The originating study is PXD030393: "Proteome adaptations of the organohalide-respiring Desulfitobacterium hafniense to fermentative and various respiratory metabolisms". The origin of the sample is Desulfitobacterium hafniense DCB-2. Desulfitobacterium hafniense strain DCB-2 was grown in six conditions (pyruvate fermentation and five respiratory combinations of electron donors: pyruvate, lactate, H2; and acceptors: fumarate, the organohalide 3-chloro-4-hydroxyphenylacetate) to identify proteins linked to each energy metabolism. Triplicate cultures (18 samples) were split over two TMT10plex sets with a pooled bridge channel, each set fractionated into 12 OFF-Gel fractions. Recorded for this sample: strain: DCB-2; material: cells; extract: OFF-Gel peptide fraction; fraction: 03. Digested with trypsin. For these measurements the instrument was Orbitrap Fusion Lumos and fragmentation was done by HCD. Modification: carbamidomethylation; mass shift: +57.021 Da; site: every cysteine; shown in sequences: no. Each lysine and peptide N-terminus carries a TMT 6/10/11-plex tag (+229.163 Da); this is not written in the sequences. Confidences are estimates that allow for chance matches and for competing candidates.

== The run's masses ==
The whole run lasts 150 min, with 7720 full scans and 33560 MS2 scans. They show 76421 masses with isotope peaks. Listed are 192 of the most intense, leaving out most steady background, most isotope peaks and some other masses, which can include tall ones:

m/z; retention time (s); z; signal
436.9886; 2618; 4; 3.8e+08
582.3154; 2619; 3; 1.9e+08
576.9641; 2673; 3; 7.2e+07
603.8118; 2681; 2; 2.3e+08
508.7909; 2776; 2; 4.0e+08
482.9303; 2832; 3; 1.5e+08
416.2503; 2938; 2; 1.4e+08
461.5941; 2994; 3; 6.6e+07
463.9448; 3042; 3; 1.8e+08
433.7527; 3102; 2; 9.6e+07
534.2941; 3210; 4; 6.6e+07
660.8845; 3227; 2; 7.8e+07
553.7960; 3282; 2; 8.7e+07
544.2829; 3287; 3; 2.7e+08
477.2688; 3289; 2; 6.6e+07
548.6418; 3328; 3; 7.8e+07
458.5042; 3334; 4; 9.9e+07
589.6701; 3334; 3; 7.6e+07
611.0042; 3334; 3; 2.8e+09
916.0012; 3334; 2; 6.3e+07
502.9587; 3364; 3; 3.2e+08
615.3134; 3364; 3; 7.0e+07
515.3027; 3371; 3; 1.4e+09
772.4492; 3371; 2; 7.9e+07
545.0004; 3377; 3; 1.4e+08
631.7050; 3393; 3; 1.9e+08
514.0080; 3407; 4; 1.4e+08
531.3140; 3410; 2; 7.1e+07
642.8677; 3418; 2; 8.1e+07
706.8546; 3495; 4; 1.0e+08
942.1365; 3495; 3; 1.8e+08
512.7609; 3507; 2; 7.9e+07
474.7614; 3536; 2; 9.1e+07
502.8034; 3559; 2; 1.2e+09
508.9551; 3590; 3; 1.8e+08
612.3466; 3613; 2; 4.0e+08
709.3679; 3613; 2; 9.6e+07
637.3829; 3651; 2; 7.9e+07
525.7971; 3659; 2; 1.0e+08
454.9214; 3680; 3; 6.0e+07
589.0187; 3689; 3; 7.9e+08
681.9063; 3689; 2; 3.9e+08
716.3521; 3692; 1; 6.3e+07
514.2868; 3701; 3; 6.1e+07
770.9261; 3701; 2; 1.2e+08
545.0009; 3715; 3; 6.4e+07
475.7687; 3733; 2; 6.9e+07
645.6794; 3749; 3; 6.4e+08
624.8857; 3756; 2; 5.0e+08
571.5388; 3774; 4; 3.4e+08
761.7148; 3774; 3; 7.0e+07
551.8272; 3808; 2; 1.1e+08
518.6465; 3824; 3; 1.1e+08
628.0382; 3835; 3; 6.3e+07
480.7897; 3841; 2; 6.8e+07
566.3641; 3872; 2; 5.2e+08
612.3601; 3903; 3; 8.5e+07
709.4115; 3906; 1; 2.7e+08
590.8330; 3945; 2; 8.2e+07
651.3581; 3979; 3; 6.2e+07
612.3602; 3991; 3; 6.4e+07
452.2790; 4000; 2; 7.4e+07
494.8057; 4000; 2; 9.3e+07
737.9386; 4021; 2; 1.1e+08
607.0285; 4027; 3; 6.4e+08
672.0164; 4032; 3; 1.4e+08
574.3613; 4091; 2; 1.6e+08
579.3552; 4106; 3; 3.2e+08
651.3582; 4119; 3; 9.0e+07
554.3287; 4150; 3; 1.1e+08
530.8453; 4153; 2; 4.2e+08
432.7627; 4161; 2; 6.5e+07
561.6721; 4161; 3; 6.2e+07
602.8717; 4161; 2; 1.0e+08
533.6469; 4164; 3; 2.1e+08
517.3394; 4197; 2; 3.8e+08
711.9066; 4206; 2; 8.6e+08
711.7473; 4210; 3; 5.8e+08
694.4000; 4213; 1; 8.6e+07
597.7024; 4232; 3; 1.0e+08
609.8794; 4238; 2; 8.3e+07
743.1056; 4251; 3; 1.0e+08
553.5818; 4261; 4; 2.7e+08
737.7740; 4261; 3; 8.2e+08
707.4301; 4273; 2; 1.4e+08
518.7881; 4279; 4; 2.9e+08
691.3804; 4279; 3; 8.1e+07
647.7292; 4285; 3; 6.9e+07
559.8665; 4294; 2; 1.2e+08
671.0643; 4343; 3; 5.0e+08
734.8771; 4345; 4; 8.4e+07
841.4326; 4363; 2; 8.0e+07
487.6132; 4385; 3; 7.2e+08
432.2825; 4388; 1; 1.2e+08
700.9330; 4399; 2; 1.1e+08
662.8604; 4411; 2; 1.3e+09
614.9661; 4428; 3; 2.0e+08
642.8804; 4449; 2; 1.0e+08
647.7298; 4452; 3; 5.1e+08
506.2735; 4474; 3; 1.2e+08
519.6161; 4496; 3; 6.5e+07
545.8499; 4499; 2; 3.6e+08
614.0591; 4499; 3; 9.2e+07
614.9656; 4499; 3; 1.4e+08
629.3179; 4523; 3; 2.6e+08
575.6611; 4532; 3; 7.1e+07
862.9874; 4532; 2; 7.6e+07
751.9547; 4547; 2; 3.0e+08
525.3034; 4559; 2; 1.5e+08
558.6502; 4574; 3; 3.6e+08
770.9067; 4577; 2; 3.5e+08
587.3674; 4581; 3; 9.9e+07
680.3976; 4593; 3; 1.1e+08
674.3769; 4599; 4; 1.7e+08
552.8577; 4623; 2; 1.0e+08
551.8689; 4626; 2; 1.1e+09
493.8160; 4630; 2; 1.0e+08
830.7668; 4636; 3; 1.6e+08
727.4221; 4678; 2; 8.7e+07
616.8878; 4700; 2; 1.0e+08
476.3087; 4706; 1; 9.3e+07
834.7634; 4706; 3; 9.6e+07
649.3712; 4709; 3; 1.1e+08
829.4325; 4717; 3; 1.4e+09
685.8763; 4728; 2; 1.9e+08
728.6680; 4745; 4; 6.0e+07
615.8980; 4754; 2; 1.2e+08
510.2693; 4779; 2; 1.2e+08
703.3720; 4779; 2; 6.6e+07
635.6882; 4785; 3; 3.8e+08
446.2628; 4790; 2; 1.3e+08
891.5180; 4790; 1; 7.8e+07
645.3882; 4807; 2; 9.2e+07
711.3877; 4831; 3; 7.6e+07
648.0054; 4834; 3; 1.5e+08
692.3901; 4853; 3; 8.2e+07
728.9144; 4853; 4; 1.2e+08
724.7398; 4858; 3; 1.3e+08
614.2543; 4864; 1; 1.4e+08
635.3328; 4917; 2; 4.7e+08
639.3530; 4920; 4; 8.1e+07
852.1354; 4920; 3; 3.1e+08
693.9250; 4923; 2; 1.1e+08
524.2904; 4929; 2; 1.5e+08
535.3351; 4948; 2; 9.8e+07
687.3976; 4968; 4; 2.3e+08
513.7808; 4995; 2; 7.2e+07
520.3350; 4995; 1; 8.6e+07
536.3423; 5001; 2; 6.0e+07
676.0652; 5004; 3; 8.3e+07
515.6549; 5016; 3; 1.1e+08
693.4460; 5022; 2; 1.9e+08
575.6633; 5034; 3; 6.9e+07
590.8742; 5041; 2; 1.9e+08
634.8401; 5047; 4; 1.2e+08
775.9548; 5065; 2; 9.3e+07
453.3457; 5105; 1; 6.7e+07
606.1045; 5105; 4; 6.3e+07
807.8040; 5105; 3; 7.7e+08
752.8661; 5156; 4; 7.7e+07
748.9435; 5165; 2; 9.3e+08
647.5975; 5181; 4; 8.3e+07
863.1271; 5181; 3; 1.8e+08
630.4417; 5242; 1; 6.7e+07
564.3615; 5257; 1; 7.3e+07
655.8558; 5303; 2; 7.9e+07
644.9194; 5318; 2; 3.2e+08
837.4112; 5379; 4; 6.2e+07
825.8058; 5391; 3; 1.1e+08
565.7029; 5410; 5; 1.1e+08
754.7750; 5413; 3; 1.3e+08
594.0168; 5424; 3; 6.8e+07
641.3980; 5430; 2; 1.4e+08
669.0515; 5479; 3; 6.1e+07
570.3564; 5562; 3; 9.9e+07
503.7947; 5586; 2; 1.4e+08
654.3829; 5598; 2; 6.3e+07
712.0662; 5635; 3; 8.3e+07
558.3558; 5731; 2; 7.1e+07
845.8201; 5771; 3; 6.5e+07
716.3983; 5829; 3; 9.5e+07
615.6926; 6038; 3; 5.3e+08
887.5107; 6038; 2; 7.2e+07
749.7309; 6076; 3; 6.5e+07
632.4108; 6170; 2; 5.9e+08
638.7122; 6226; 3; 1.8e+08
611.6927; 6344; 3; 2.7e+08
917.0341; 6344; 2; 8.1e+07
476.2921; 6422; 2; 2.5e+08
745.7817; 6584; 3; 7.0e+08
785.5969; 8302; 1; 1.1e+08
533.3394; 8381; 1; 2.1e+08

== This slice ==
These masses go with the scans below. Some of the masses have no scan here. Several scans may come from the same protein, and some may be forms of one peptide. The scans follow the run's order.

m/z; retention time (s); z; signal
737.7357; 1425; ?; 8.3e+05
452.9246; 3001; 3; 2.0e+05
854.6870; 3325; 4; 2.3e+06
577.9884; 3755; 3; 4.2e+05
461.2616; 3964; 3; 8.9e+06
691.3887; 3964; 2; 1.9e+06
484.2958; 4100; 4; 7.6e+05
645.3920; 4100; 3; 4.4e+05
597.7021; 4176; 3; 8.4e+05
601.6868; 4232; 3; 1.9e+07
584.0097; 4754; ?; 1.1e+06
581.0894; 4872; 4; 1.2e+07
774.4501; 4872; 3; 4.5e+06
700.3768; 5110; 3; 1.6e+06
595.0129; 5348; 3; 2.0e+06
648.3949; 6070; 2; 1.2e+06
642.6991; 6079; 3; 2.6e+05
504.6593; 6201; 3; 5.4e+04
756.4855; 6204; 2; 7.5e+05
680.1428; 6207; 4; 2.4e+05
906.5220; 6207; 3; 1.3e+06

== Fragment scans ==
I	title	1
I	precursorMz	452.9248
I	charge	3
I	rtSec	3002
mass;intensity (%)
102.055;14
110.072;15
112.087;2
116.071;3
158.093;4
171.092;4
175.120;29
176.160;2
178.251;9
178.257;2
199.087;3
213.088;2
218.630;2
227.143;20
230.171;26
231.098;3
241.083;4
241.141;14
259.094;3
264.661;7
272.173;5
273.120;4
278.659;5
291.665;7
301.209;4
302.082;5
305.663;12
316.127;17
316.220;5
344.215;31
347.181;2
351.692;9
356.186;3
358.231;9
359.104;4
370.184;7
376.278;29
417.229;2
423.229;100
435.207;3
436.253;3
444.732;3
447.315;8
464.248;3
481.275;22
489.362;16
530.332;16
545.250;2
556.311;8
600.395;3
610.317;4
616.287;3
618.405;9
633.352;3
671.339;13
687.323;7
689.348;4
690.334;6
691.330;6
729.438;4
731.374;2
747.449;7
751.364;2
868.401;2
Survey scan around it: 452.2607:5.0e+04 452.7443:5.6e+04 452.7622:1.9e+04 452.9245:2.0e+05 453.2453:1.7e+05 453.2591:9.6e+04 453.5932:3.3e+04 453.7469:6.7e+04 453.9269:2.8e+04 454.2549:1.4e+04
Peptide call: NHEEELK [high]
Assigned peaks:
376.278  y1 +K
489.362  y2 +L
618.405  y3 +E
747.449  y4 +E
344.215  b1 +N
481.275  b2 +H
241.141  b2++
610.317  b3 +E
305.663  b3++
370.184  b4++ +E
868.401  b5 +E
600.395  y3-H2O
729.438  y4-H2O
464.248  b2-NH3
316.220  a1
102.055  imm. E
110.072  imm. H
230.171  intact tag

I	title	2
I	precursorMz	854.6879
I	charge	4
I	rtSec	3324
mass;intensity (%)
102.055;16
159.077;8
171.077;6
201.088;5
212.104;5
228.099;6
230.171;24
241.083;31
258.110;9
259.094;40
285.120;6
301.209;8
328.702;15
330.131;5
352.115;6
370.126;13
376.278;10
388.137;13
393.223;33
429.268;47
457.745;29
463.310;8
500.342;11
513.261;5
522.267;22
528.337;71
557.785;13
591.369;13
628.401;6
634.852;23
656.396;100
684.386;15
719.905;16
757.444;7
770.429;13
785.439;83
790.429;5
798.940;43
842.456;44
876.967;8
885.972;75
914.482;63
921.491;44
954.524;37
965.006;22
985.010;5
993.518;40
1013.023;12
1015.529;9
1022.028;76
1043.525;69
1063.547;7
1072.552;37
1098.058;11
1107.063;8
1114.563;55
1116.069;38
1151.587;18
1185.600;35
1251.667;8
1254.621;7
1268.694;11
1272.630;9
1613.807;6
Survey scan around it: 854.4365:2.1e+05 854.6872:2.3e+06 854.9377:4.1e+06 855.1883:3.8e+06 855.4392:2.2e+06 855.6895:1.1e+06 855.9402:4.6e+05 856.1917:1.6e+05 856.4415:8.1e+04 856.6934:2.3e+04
Peptide call: AQVQEEEAASTGGSASSGTAVGTRPHEQSK [high]
Assigned peaks:
376.278  y1 +K
463.310  y2 +S
591.369  y3 +Q
954.524  y6 +PHE
1268.694  y9 +GTR
634.852  y9++
684.386  y10++ +V
719.905  y11++ +A
770.429  y12++ +T
798.940  y13++ +G
842.456  y14++ +S
885.972  y15++ +S
921.491  y16++ +A
965.006  y17++ +S
993.518  y18++ +G
1022.028  y19++ +G
1072.552  y20++ +T
1116.069  y21++ +S
1151.587  y22++ +A
301.209  b1 +A
429.268  b2 +Q
528.337  b3 +V
656.396  b4 +Q
785.439  b5 +E
914.482  b6 +E
1043.525  b7 +E
1114.563  b8 +A
1185.600  b9 +A
1272.630  b10 +S
1251.667  y9-NH3
790.429  y13-NH3++
876.967  y15-H2O++
985.010  y18-NH3++
1013.023  y19-H2O++
1063.547  y20-H2O++
1107.063  y21-H2O++
1254.621  b10-H2O
500.342  a3
628.401  a4
757.444  a5
1015.529  a7
159.077  internal AS
201.088  internal EA
241.083  internal EE-H2O
258.110  internal QE
259.094  internal EE
330.131  internal EEA
370.126  internal EEE-H2O
388.137  internal EEE
102.055  imm. E
230.171  intact tag

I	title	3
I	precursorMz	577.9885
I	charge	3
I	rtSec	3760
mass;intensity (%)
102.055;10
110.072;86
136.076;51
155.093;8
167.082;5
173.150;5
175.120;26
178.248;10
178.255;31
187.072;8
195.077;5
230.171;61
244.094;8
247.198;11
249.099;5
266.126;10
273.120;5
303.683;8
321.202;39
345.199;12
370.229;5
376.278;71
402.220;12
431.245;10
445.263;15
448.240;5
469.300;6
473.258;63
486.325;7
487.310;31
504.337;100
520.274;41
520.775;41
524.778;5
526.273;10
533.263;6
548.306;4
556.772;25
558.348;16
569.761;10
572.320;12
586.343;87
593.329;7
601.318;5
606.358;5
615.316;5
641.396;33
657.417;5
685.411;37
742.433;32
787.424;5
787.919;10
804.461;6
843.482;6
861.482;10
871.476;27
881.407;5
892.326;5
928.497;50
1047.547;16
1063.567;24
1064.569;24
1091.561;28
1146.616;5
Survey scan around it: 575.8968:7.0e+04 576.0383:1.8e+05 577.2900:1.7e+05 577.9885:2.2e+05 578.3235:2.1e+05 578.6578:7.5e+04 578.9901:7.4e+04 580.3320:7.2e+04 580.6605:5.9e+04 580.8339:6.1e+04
Peptide call: DGAIVGEGYHQK [high]
Assigned peaks:
376.278  y1 +K
504.337  y2 +Q
641.396  y3 +H
321.202  y3++
804.461  y4 +Y
861.482  y5 +G
431.245  y5++
1047.547  y7 +GE
1146.616  y8 +V
345.199  b1 +D
402.220  b2 +G
473.258  b3 +A
586.343  b4 +I
685.411  b5 +V
742.433  b6 +G
871.476  b7 +E
928.497  b8 +G
1091.561  b9 +Y
486.325  y2-H2O
487.310  y2-NH3
445.263  a3
558.348  a4
657.417  a5
843.482  a7
1063.567  a9
187.072  internal GE
244.094  internal GEG
266.126  internal HQ
102.055  imm. E
110.072  imm. H
136.076  imm. Y
230.171  intact tag
1064.569  a9 isotope

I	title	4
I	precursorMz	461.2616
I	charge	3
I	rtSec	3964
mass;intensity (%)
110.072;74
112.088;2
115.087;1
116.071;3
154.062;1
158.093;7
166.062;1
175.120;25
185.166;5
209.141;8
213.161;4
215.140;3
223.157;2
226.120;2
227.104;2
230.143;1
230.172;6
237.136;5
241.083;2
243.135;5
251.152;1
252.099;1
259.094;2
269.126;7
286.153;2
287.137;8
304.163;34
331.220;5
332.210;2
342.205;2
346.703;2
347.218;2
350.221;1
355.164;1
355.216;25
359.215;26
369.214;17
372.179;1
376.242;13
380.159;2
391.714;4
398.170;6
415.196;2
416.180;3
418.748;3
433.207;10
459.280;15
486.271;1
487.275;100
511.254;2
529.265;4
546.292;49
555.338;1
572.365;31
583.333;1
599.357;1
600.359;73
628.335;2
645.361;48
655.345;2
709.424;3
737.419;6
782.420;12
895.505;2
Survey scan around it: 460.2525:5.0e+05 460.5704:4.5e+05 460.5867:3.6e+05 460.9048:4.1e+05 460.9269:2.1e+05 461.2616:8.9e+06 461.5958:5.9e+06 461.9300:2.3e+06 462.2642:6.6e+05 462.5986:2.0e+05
Peptide call: EQLHVLEER [high]
Assigned peaks:
175.120  y1 +R
304.163  y2 +E
433.207  y3 +E
546.292  y4 +L
645.361  y5 +V
782.420  y6 +H
391.714  y6++
895.505  y7 +L
359.215  b1 +E
487.275  b2 +Q
600.359  b3 +L
737.419  b4 +H
369.214  b4++
418.748  b5++ +V
158.093  y1-NH3
286.153  y2-H2O
287.137  y2-NH3
415.196  y3-H2O
416.180  y3-NH3
529.265  y4-NH3
628.335  y5-NH3
583.333  b3-NH3
331.220  a1
459.280  a2
572.365  a3
709.424  a4
185.166  internal VL-CO
209.141  internal HV-CO
213.161  internal VL
215.140  internal LE-CO
223.157  internal LH-CO
237.136  internal HV
241.083  internal EE-H2O
243.135  internal LE
251.152  internal LH
259.094  internal EE
342.205  internal VLE
350.221  internal LHV
372.179  internal LEE
110.072  imm. H
112.088  imm. R-NH3
230.172  intact tag

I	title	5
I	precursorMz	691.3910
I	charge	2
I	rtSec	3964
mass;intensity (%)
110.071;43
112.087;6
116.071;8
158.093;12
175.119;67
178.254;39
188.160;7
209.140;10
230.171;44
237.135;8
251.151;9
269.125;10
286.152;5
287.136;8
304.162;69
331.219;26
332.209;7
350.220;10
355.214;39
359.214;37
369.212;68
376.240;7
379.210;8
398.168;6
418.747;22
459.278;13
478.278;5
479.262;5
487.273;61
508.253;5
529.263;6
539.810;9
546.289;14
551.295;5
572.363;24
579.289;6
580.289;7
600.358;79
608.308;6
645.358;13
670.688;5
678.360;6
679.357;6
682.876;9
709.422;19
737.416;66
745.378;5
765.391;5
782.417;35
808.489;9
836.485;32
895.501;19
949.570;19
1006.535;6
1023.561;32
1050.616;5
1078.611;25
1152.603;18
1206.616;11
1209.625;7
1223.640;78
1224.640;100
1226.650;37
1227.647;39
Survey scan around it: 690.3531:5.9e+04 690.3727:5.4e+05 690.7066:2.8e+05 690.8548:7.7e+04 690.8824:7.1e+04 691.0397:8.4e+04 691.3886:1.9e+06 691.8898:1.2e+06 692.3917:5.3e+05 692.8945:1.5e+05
Same neutral mass as scan 4, in a different charge state and at about the same time. The peaks in common include scan 4's b4++, b5++, y1, y2, y4, y5, y6 and y7.
Peptide call: EQLHVLEER [high]
Assigned peaks:
175.119  y1 +R
304.162  y2 +E
546.289  y4 +LE
645.358  y5 +V
782.417  y6 +H
895.501  y7 +L
1023.561  y8 +Q
359.214  b1 +E
487.273  b2 +Q
600.358  b3 +L
737.416  b4 +H
369.212  b4++
836.485  b5 +V
418.747  b5++
949.570  b6 +L
1078.611  b7 +E
539.810  b7++
158.093  y1-NH3
286.152  y2-H2O
287.136  y2-NH3
529.263  y4-NH3
765.391  y6-NH3
1006.535  y8-NH3
331.219  a1
459.278  a2
572.363  a3
709.422  a4
808.489  a5
1050.616  a7
682.876  parent-NH3++
209.140  internal HV-CO
237.135  internal HV
251.151  internal LH
350.220  internal LHV
379.210  internal QLH
478.278  internal QLHV
479.262  internal HVLE
110.071  imm. H
112.087  imm. R-NH3
230.171  intact tag

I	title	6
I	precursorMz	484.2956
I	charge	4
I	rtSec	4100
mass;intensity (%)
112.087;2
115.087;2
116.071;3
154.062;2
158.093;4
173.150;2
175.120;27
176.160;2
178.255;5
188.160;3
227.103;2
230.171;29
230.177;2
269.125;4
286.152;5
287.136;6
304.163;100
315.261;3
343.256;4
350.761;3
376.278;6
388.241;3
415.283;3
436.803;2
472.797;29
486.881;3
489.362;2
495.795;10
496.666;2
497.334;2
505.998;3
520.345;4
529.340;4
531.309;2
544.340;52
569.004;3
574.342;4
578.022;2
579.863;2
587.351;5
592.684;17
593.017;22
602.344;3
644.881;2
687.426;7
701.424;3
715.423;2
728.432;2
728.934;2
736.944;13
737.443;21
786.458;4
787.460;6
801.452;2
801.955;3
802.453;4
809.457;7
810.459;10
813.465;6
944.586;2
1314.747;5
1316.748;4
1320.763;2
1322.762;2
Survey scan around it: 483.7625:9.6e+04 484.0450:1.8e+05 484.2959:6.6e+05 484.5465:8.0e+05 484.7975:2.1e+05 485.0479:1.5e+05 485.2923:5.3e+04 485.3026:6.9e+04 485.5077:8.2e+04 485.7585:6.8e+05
Peptide call: LKEDLTKDER [high]
Assigned peaks:
175.120  y1 +R
304.163  y2 +E
495.795  y6++
531.309  y9+++ +KED
343.256  b1 +L
350.761  b2++ +K
415.283  b3++ +E
944.586  b4 +D
472.797  b4++
529.340  b5++ +L
579.863  b6++ +T
505.998  b7+++ +K
544.340  b8+++ +D
587.351  b9+++ +E
158.093  y1-NH3
286.152  y2-H2O
287.136  y2-NH3
787.460  y9-H2O++
315.261  a1
574.342  internal TKD
687.426  internal DLTK
715.423  internal KEDL
112.087  imm. R-NH3
230.171  intact tag

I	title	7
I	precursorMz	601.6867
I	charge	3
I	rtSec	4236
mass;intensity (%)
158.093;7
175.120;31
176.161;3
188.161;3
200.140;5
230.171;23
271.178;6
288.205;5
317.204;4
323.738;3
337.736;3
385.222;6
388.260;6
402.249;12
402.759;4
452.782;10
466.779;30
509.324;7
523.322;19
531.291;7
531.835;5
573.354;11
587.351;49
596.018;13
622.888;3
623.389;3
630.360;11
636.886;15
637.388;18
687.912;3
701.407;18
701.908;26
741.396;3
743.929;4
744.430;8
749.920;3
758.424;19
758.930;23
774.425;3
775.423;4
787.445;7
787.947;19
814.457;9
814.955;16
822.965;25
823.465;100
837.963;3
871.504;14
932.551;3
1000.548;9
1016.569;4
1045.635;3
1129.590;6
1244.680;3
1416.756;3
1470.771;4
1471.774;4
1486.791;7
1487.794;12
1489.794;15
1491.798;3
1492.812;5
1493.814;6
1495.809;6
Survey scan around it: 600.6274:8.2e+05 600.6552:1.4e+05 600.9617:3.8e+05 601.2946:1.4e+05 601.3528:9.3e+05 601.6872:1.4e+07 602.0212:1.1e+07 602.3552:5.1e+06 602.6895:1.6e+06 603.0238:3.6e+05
Peptide call: SKEELQVENLR [high]
Assigned peaks:
175.120  y1 +R
288.205  y2 +L
402.249  y3 +N
531.291  y4 +E
630.360  y5 +V
758.424  y6 +Q
871.504  y7 +L
1000.548  y8 +E
1129.590  y9 +E
743.929  y10++ +K
317.204  b1 +S
337.736  b2++ +K
932.551  b4 +EE
466.779  b4++
1045.635  b5 +L
523.322  b5++
587.351  b6++ +Q
636.886  b7++ +V
701.407  b8++ +E
158.093  y1-NH3
271.178  y2-NH3
385.222  y3-NH3
741.396  y6-NH3
749.920  b9-NH3++
230.171  intact tag
637.388  b7++ isotope
701.908  b8++ isotope

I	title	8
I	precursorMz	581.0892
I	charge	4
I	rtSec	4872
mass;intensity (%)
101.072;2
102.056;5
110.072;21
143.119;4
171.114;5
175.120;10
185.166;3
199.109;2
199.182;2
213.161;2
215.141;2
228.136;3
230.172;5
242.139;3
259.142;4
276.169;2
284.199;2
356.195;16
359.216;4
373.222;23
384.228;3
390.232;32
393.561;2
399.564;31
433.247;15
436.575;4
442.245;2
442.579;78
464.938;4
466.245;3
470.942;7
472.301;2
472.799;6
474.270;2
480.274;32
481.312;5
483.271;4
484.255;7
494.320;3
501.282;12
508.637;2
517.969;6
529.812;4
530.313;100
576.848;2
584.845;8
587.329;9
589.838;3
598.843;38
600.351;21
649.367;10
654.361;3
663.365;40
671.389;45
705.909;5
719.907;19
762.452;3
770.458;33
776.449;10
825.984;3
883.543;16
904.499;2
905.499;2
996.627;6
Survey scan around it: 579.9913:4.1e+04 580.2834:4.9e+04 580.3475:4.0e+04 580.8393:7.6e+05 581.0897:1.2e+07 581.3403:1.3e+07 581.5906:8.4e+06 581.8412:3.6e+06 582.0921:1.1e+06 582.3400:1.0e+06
Peptide call: EIDKDHELLVAVQPTR [high]
Assigned peaks:
175.120  y1 +R
276.169  y2 +T
373.222  y3 +P
501.282  y4 +Q
600.351  y5 +V
671.389  y6 +A
770.458  y7 +V
883.543  y8 +L
996.627  y9 +L
359.216  b1 +E
472.301  b2 +I
587.329  b3 +D
472.799  b4++ +K
530.313  b5++ +D
598.843  b6++ +H
399.564  b6+++
663.365  b7++ +E
442.579  b7+++
719.907  b8++ +L
480.274  b8+++
776.449  b9++ +L
517.969  b9+++
825.984  b10++ +V
259.142  y2-NH3
356.195  y3-NH3
483.271  y4-H2O
484.255  y4-NH3
242.139  y4-H2O++
654.361  y6-NH3
589.838  b6-H2O++
143.119  internal VA-CO
171.114  internal VA
185.166  internal LV-CO
199.109  internal PT
213.161  internal LV
228.136  internal VQ
284.199  internal LVA
101.072  imm. Q
102.056  imm. E
110.072  imm. H
230.172  intact tag

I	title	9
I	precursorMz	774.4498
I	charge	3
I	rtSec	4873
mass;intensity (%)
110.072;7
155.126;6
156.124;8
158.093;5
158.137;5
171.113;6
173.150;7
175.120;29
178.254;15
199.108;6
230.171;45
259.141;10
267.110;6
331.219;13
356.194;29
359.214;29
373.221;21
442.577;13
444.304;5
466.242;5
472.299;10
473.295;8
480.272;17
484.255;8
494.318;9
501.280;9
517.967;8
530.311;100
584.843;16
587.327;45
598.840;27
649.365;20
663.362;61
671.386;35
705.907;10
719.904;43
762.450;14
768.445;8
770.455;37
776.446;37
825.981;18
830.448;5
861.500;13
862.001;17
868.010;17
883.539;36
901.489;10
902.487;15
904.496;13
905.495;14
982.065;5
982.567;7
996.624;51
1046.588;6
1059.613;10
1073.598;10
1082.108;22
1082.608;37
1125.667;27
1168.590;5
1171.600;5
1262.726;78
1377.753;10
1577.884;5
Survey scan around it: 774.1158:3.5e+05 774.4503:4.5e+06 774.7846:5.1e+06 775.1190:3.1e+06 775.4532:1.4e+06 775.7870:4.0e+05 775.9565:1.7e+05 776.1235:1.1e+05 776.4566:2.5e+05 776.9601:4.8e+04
Same neutral mass as scan 8, at another charge and at about the same time. Recurring here: scan 8's b10++, y1, y3, y4, y6, y7, y8 and y9.
Peptide call: EIDKDHELLVAVQPTR [high]
Assigned peaks:
175.120  y1 +R
373.221  y3 +PT
501.280  y4 +Q
671.386  y6 +AV
770.455  y7 +V
883.539  y8 +L
996.624  y9 +L
1125.667  y10 +E
1262.726  y11 +H
1377.753  y12 +D
868.010  y13++ +K
982.065  y15++ +ID
359.214  b1 +E
472.299  b2 +I
587.327  b3 +D
1059.613  b5 +KD
530.311  b5++
598.840  b6++ +H
663.362  b7++ +E
719.904  b8++ +L
776.446  b9++ +L
825.981  b10++ +V
861.500  b11++ +A
158.093  y1-NH3
259.141  y2-NH3
356.194  y3-NH3
484.255  y4-NH3
331.219  a1
444.304  a2
768.445  parent-H2O+++
171.113  internal VA
199.108  internal PT
267.110  internal HE
473.295  internal DK
110.072  imm. H
230.171  intact tag
862.001  b11++ isotope
982.567  y15++ isotope

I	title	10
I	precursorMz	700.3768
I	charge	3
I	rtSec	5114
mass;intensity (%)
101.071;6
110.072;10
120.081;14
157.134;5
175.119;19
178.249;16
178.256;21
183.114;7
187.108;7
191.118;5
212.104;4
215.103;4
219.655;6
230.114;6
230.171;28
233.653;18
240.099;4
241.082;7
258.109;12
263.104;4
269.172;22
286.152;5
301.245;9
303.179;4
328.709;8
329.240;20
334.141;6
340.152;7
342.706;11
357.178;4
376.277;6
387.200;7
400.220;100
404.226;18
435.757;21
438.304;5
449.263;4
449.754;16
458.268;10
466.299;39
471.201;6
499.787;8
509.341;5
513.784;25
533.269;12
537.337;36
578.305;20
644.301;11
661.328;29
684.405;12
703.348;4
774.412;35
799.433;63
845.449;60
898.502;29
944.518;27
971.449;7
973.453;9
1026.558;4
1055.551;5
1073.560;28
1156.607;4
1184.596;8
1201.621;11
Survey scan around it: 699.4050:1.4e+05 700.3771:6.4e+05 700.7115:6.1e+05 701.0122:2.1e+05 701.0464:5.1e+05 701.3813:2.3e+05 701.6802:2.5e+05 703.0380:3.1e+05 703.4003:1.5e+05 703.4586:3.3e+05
Peptide call: VHAFDVQEVALQETQR [high]
Assigned peaks:
175.119  y1 +R
303.179  y2 +Q
404.226  y3 +T
533.269  y4 +E
661.328  y5 +Q
774.412  y6 +L
845.449  y7 +A
944.518  y8 +V
1073.560  y9 +E
1201.621  y10 +Q
329.240  b1 +V
466.299  b2 +H
233.653  b2++
537.337  b3 +A
269.172  b3++
684.405  b4 +F
342.706  b4++
799.433  b5 +D
400.220  b5++
898.502  b6 +V
449.754  b6++
1026.558  b7 +Q
513.784  b7++
578.305  b8++ +E
286.152  y2-NH3
387.200  y3-NH3
644.301  y5-NH3
1055.551  y9-H2O
1184.596  y10-NH3
301.245  a1
438.304  a2
509.341  a3
187.108  internal DV-CO
212.104  internal TQ-H2O
215.103  internal DV
230.114  internal TQ
240.099  internal QE-H2O
258.109  internal QE
263.104  internal FD
334.141  internal AFD
357.178  internal VQE
471.201  internal HAFD
101.071  imm. Q
110.072  imm. H
120.081  imm. F
230.171  intact tag

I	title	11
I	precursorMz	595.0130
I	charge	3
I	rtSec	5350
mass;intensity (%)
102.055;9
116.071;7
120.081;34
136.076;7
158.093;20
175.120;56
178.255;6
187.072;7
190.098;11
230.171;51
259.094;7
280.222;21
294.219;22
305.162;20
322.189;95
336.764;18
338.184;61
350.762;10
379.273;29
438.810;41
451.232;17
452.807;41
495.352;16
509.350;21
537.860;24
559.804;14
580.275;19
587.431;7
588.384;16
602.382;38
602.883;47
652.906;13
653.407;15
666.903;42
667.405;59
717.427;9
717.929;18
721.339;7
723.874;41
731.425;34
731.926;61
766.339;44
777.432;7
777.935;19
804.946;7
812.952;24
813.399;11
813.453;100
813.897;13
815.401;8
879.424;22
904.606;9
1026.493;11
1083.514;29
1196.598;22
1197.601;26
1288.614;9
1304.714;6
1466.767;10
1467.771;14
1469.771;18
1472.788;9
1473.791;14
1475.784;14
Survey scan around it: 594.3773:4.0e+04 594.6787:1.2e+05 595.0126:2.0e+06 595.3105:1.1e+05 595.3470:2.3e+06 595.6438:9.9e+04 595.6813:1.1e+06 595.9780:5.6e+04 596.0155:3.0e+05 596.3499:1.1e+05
Peptide call: KLGFIGEEEFR [high]
Assigned peaks:
175.120  y1 +R
322.189  y2 +F
451.232  y3 +E
580.275  y4 +E
766.339  y6 +GE
879.424  y7 +I
1026.493  y8 +F
1083.514  y9 +G
1196.598  y10 +L
587.431  b1 +K
294.219  b1++
350.762  b2++ +L
379.273  b3++ +G
904.606  b4 +F
452.807  b4++
509.350  b5++ +I
537.860  b6++ +G
602.382  b7++ +E
666.903  b8++ +E
731.425  b9++ +E
158.093  y1-NH3
305.162  y2-NH3
187.072  internal GE
259.094  internal EE
102.055  imm. E
120.081  imm. F
230.171  intact tag
602.883  b7++ isotope
667.405  b8++ isotope
1197.601  y10 isotope

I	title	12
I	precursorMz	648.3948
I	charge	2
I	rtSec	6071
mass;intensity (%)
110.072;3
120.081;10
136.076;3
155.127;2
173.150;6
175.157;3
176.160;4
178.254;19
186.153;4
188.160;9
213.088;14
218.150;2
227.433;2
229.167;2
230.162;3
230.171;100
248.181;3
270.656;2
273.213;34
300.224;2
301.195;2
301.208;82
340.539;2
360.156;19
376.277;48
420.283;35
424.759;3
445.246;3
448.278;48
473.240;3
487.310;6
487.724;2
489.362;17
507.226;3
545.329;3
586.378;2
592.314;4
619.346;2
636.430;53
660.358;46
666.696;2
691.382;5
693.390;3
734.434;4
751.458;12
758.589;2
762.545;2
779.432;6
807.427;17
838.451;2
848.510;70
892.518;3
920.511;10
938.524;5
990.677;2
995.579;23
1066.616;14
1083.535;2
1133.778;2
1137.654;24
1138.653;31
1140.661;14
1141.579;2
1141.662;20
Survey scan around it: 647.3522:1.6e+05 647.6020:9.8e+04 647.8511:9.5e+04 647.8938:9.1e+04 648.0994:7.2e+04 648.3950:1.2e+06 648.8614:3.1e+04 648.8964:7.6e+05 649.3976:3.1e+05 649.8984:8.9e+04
Peptide call: AFPDFIK [high]
Assigned peaks:
376.277  y1 +K
489.362  y2 +I
636.430  y3 +F
751.458  y4 +D
848.510  y5 +P
424.759  y5++
995.579  y6 +F
301.208  b1 +A
448.278  b2 +F
545.329  b3 +P
660.358  b4 +D
807.427  b5 +F
920.511  b6 +I
734.434  y4-NH3
273.213  a1
420.283  a2
779.432  a5
892.518  a6
213.088  internal PD
360.156  internal FPD
473.240  internal PDFI
507.226  internal FPDF
120.081  imm. F
230.171  intact tag

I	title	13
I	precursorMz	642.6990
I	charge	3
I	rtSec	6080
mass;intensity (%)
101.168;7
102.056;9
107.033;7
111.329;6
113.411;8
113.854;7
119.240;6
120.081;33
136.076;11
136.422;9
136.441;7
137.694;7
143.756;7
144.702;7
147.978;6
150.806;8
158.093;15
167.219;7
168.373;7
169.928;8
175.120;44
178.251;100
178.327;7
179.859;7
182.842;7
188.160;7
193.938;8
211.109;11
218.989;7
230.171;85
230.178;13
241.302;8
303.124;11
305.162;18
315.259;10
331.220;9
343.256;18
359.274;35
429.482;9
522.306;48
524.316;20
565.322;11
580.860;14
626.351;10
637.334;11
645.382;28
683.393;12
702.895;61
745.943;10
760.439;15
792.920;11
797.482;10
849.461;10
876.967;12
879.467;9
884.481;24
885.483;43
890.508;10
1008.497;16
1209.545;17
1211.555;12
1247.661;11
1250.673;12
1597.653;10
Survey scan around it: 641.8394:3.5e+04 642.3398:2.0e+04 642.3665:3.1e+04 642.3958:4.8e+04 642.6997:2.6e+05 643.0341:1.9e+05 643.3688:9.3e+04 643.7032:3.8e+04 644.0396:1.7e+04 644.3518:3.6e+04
Peptide call: IKW[Dioxidation]ELEDLSFR [fairly high]
Assigned peaks:
175.120  y1 +R
522.306  y4 +LSF
637.334  y5 +D
879.467  y7 +LE
1008.497  y8 +E
343.256  b1 +I
524.316  b4++ +KW[Dioxidation]E
580.860  b5++ +L
645.382  b6++ +E
702.895  b7++ +D
158.093  y1-NH3
305.162  y2-NH3
1209.545  y9-NH3
315.259  a1
102.056  imm. E
120.081  imm. F
230.171  intact tag

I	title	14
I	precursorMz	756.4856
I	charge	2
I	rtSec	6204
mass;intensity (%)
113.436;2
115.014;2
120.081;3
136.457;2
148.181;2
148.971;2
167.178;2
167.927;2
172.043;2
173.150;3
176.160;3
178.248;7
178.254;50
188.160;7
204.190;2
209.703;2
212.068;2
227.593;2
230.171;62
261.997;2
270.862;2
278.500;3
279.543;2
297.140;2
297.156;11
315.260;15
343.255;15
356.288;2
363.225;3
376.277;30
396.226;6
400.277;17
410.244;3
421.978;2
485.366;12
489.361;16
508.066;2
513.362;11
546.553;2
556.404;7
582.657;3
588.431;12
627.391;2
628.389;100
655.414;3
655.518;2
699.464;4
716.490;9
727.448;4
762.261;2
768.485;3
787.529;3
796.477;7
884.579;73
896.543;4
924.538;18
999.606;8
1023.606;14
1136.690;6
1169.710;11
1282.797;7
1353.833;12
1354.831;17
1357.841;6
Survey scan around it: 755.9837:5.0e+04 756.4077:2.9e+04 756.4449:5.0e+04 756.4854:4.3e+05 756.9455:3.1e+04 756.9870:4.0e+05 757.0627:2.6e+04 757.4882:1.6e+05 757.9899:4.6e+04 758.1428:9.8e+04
Peptide call: LGLDPAQVLK [high]
Assigned peaks:
376.277  y1 +K
489.361  y2 +L
588.431  y3 +V
716.490  y4 +Q
787.529  y5 +A
884.579  y6 +P
999.606  y7 +D
1169.710  y9 +GL
343.255  b1 +L
400.277  b2 +G
513.362  b3 +L
628.389  b4 +D
796.477  b6 +PA
924.538  b7 +Q
1023.606  b8 +V
1136.690  b9 +L
699.464  y4-NH3
315.260  a1
485.366  a3
768.485  a6
896.543  a7
297.156  internal PAQ
396.226  internal PAQV
230.171  intact tag

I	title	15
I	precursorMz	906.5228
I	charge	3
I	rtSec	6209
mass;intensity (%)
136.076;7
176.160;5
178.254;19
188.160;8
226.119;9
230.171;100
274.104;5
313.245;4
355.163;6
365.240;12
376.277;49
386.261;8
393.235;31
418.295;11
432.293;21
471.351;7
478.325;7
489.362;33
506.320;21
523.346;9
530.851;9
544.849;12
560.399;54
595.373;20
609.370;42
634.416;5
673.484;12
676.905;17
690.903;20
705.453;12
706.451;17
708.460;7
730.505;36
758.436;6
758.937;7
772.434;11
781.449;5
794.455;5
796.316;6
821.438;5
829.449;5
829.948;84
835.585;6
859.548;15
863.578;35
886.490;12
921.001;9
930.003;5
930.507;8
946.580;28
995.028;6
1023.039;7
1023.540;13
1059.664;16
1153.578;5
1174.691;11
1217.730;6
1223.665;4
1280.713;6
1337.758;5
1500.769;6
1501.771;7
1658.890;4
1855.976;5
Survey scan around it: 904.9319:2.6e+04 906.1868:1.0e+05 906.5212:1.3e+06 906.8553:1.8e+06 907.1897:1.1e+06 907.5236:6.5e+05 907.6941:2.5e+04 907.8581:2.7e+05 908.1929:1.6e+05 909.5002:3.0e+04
Peptide call: YLKPQEYYDLSEGIALK [high]
Assigned peaks:
376.277  y1 +K
489.362  y2 +L
560.399  y3 +A
673.484  y4 +I
730.505  y5 +G
859.548  y6 +E
946.580  y7 +S
1059.664  y8 +L
1174.691  y9 +D
1337.758  y10 +Y
393.235  b1 +Y
506.320  b2 +L
863.578  b3 +K
432.293  b3++
544.849  b5++ +PQ
1217.730  b6 +E
609.370  b6++
690.903  b7++ +Y
772.434  b8++ +Y
1658.890  b9 +D
829.948  b9++
886.490  b10++ +L
930.003  b11++ +S
1023.039  b13++ +EG
471.351  y2-H2O
821.438  b9-NH3++
921.001  b11-H2O++
365.240  a1
478.325  a2
835.585  a3
226.119  internal PQ
274.104  internal SEG
355.163  internal PQE
796.316  internal PQEYYD
136.076  imm. Y
230.171  intact tag
930.507  b11++ isotope
1023.540  b13++ isotope

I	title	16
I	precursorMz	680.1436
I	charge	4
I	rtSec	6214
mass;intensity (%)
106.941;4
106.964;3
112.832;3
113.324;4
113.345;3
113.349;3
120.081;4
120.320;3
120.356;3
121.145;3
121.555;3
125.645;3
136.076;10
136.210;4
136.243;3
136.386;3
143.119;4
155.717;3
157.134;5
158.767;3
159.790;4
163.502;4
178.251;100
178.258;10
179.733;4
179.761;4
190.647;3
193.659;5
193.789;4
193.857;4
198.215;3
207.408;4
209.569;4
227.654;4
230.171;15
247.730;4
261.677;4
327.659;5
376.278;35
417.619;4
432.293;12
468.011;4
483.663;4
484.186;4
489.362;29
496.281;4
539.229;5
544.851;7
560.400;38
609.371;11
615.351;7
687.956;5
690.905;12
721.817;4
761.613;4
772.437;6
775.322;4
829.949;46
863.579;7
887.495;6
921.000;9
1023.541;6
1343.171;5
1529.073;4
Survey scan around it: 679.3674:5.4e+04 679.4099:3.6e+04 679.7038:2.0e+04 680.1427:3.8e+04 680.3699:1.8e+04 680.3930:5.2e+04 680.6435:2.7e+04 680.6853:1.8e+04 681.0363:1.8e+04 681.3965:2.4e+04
The same neutral mass as scan 15, in a different charge state and at about the same time. The peaks in common include that scan's b5++, b6++, b7++, b8++, b9++, y1, y2 and y3.
Peptide call: YLKPQEYYDLSEGIALK [high]
Assigned peaks:
376.278  y1 +K
489.362  y2 +L
560.400  y3 +A
863.579  b3 +YLK
432.293  b3++
544.851  b5++ +PQ
609.371  b6++ +E
690.905  b7++ +Y
772.437  b8++ +Y
829.949  b9++ +D
921.000  b11-H2O++
136.076  imm. Y
230.171  intact tag

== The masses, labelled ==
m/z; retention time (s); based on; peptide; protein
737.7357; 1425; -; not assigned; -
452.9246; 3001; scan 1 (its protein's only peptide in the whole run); NHEEELK; Radical SAM domain protein (B8FYW7) (rests on one peptide)
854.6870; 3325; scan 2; AQVQEEEAASTGGSASSGTAVGTRPHEQSK; ABC transporter related (B8FU84)
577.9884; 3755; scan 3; DGAIVGEGYHQK; Riboflavin biosynthesis protein RibD (B8FXB3)
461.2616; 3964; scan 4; EQLHVLEER; ABC transporter related (B8FU84)
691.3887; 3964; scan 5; EQLHVLEER; ABC transporter related (B8FU84)
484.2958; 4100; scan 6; LKEDLTKDER; GTP diphosphokinase (B8FQT9)
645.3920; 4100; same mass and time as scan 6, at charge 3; LKEDLTKDER; GTP diphosphokinase (B8FQT9)
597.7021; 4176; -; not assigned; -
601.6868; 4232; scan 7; SKEELQVENLR; GTP diphosphokinase (B8FQT9)
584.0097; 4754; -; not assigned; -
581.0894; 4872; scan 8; EIDKDHELLVAVQPTR; ABC transporter related (B8FSS8)
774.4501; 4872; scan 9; EIDKDHELLVAVQPTR; ABC transporter related (B8FSS8)
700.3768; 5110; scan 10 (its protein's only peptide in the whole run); VHAFDVQEVALQETQR; Putative rRNA methylase (B8FQ42) (rests on one peptide)
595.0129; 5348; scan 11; KLGFIGEEEFR; Alkyl hydroperoxide reductase F subunit (B8FTZ5)
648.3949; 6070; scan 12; AFPDFIK; protein-glutamate O-methyltransferase (B8FTW8)
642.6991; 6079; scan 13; IKW[Dioxidation]ELEDLSFR; GTP diphosphokinase (B8FQT9)
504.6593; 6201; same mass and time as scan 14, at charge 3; LGLDPAQVLK; GTP diphosphokinase (B8FQT9)
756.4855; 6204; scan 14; LGLDPAQVLK; GTP diphosphokinase (B8FQT9)
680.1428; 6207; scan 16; YLKPQEYYDLSEGIALK; GTP diphosphokinase (B8FQT9)
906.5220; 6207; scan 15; YLKPQEYYDLSEGIALK; GTP diphosphokinase (B8FQT9)

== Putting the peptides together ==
- Scans 2, 4 and 5: 2 peptides of ABC transporter related (Dhaf_2470, B8FU84). These scans cover residues 97-105 and 520-549 of its 620 residues.
- Scans 6, 7, 13, 14, 15 and 16: 5 peptides of GTP diphosphokinase (Dhaf_3609, B8FQT9). These scans cover residues 108-118, 176-203, 497-506 and 543-552 of its 726 residues.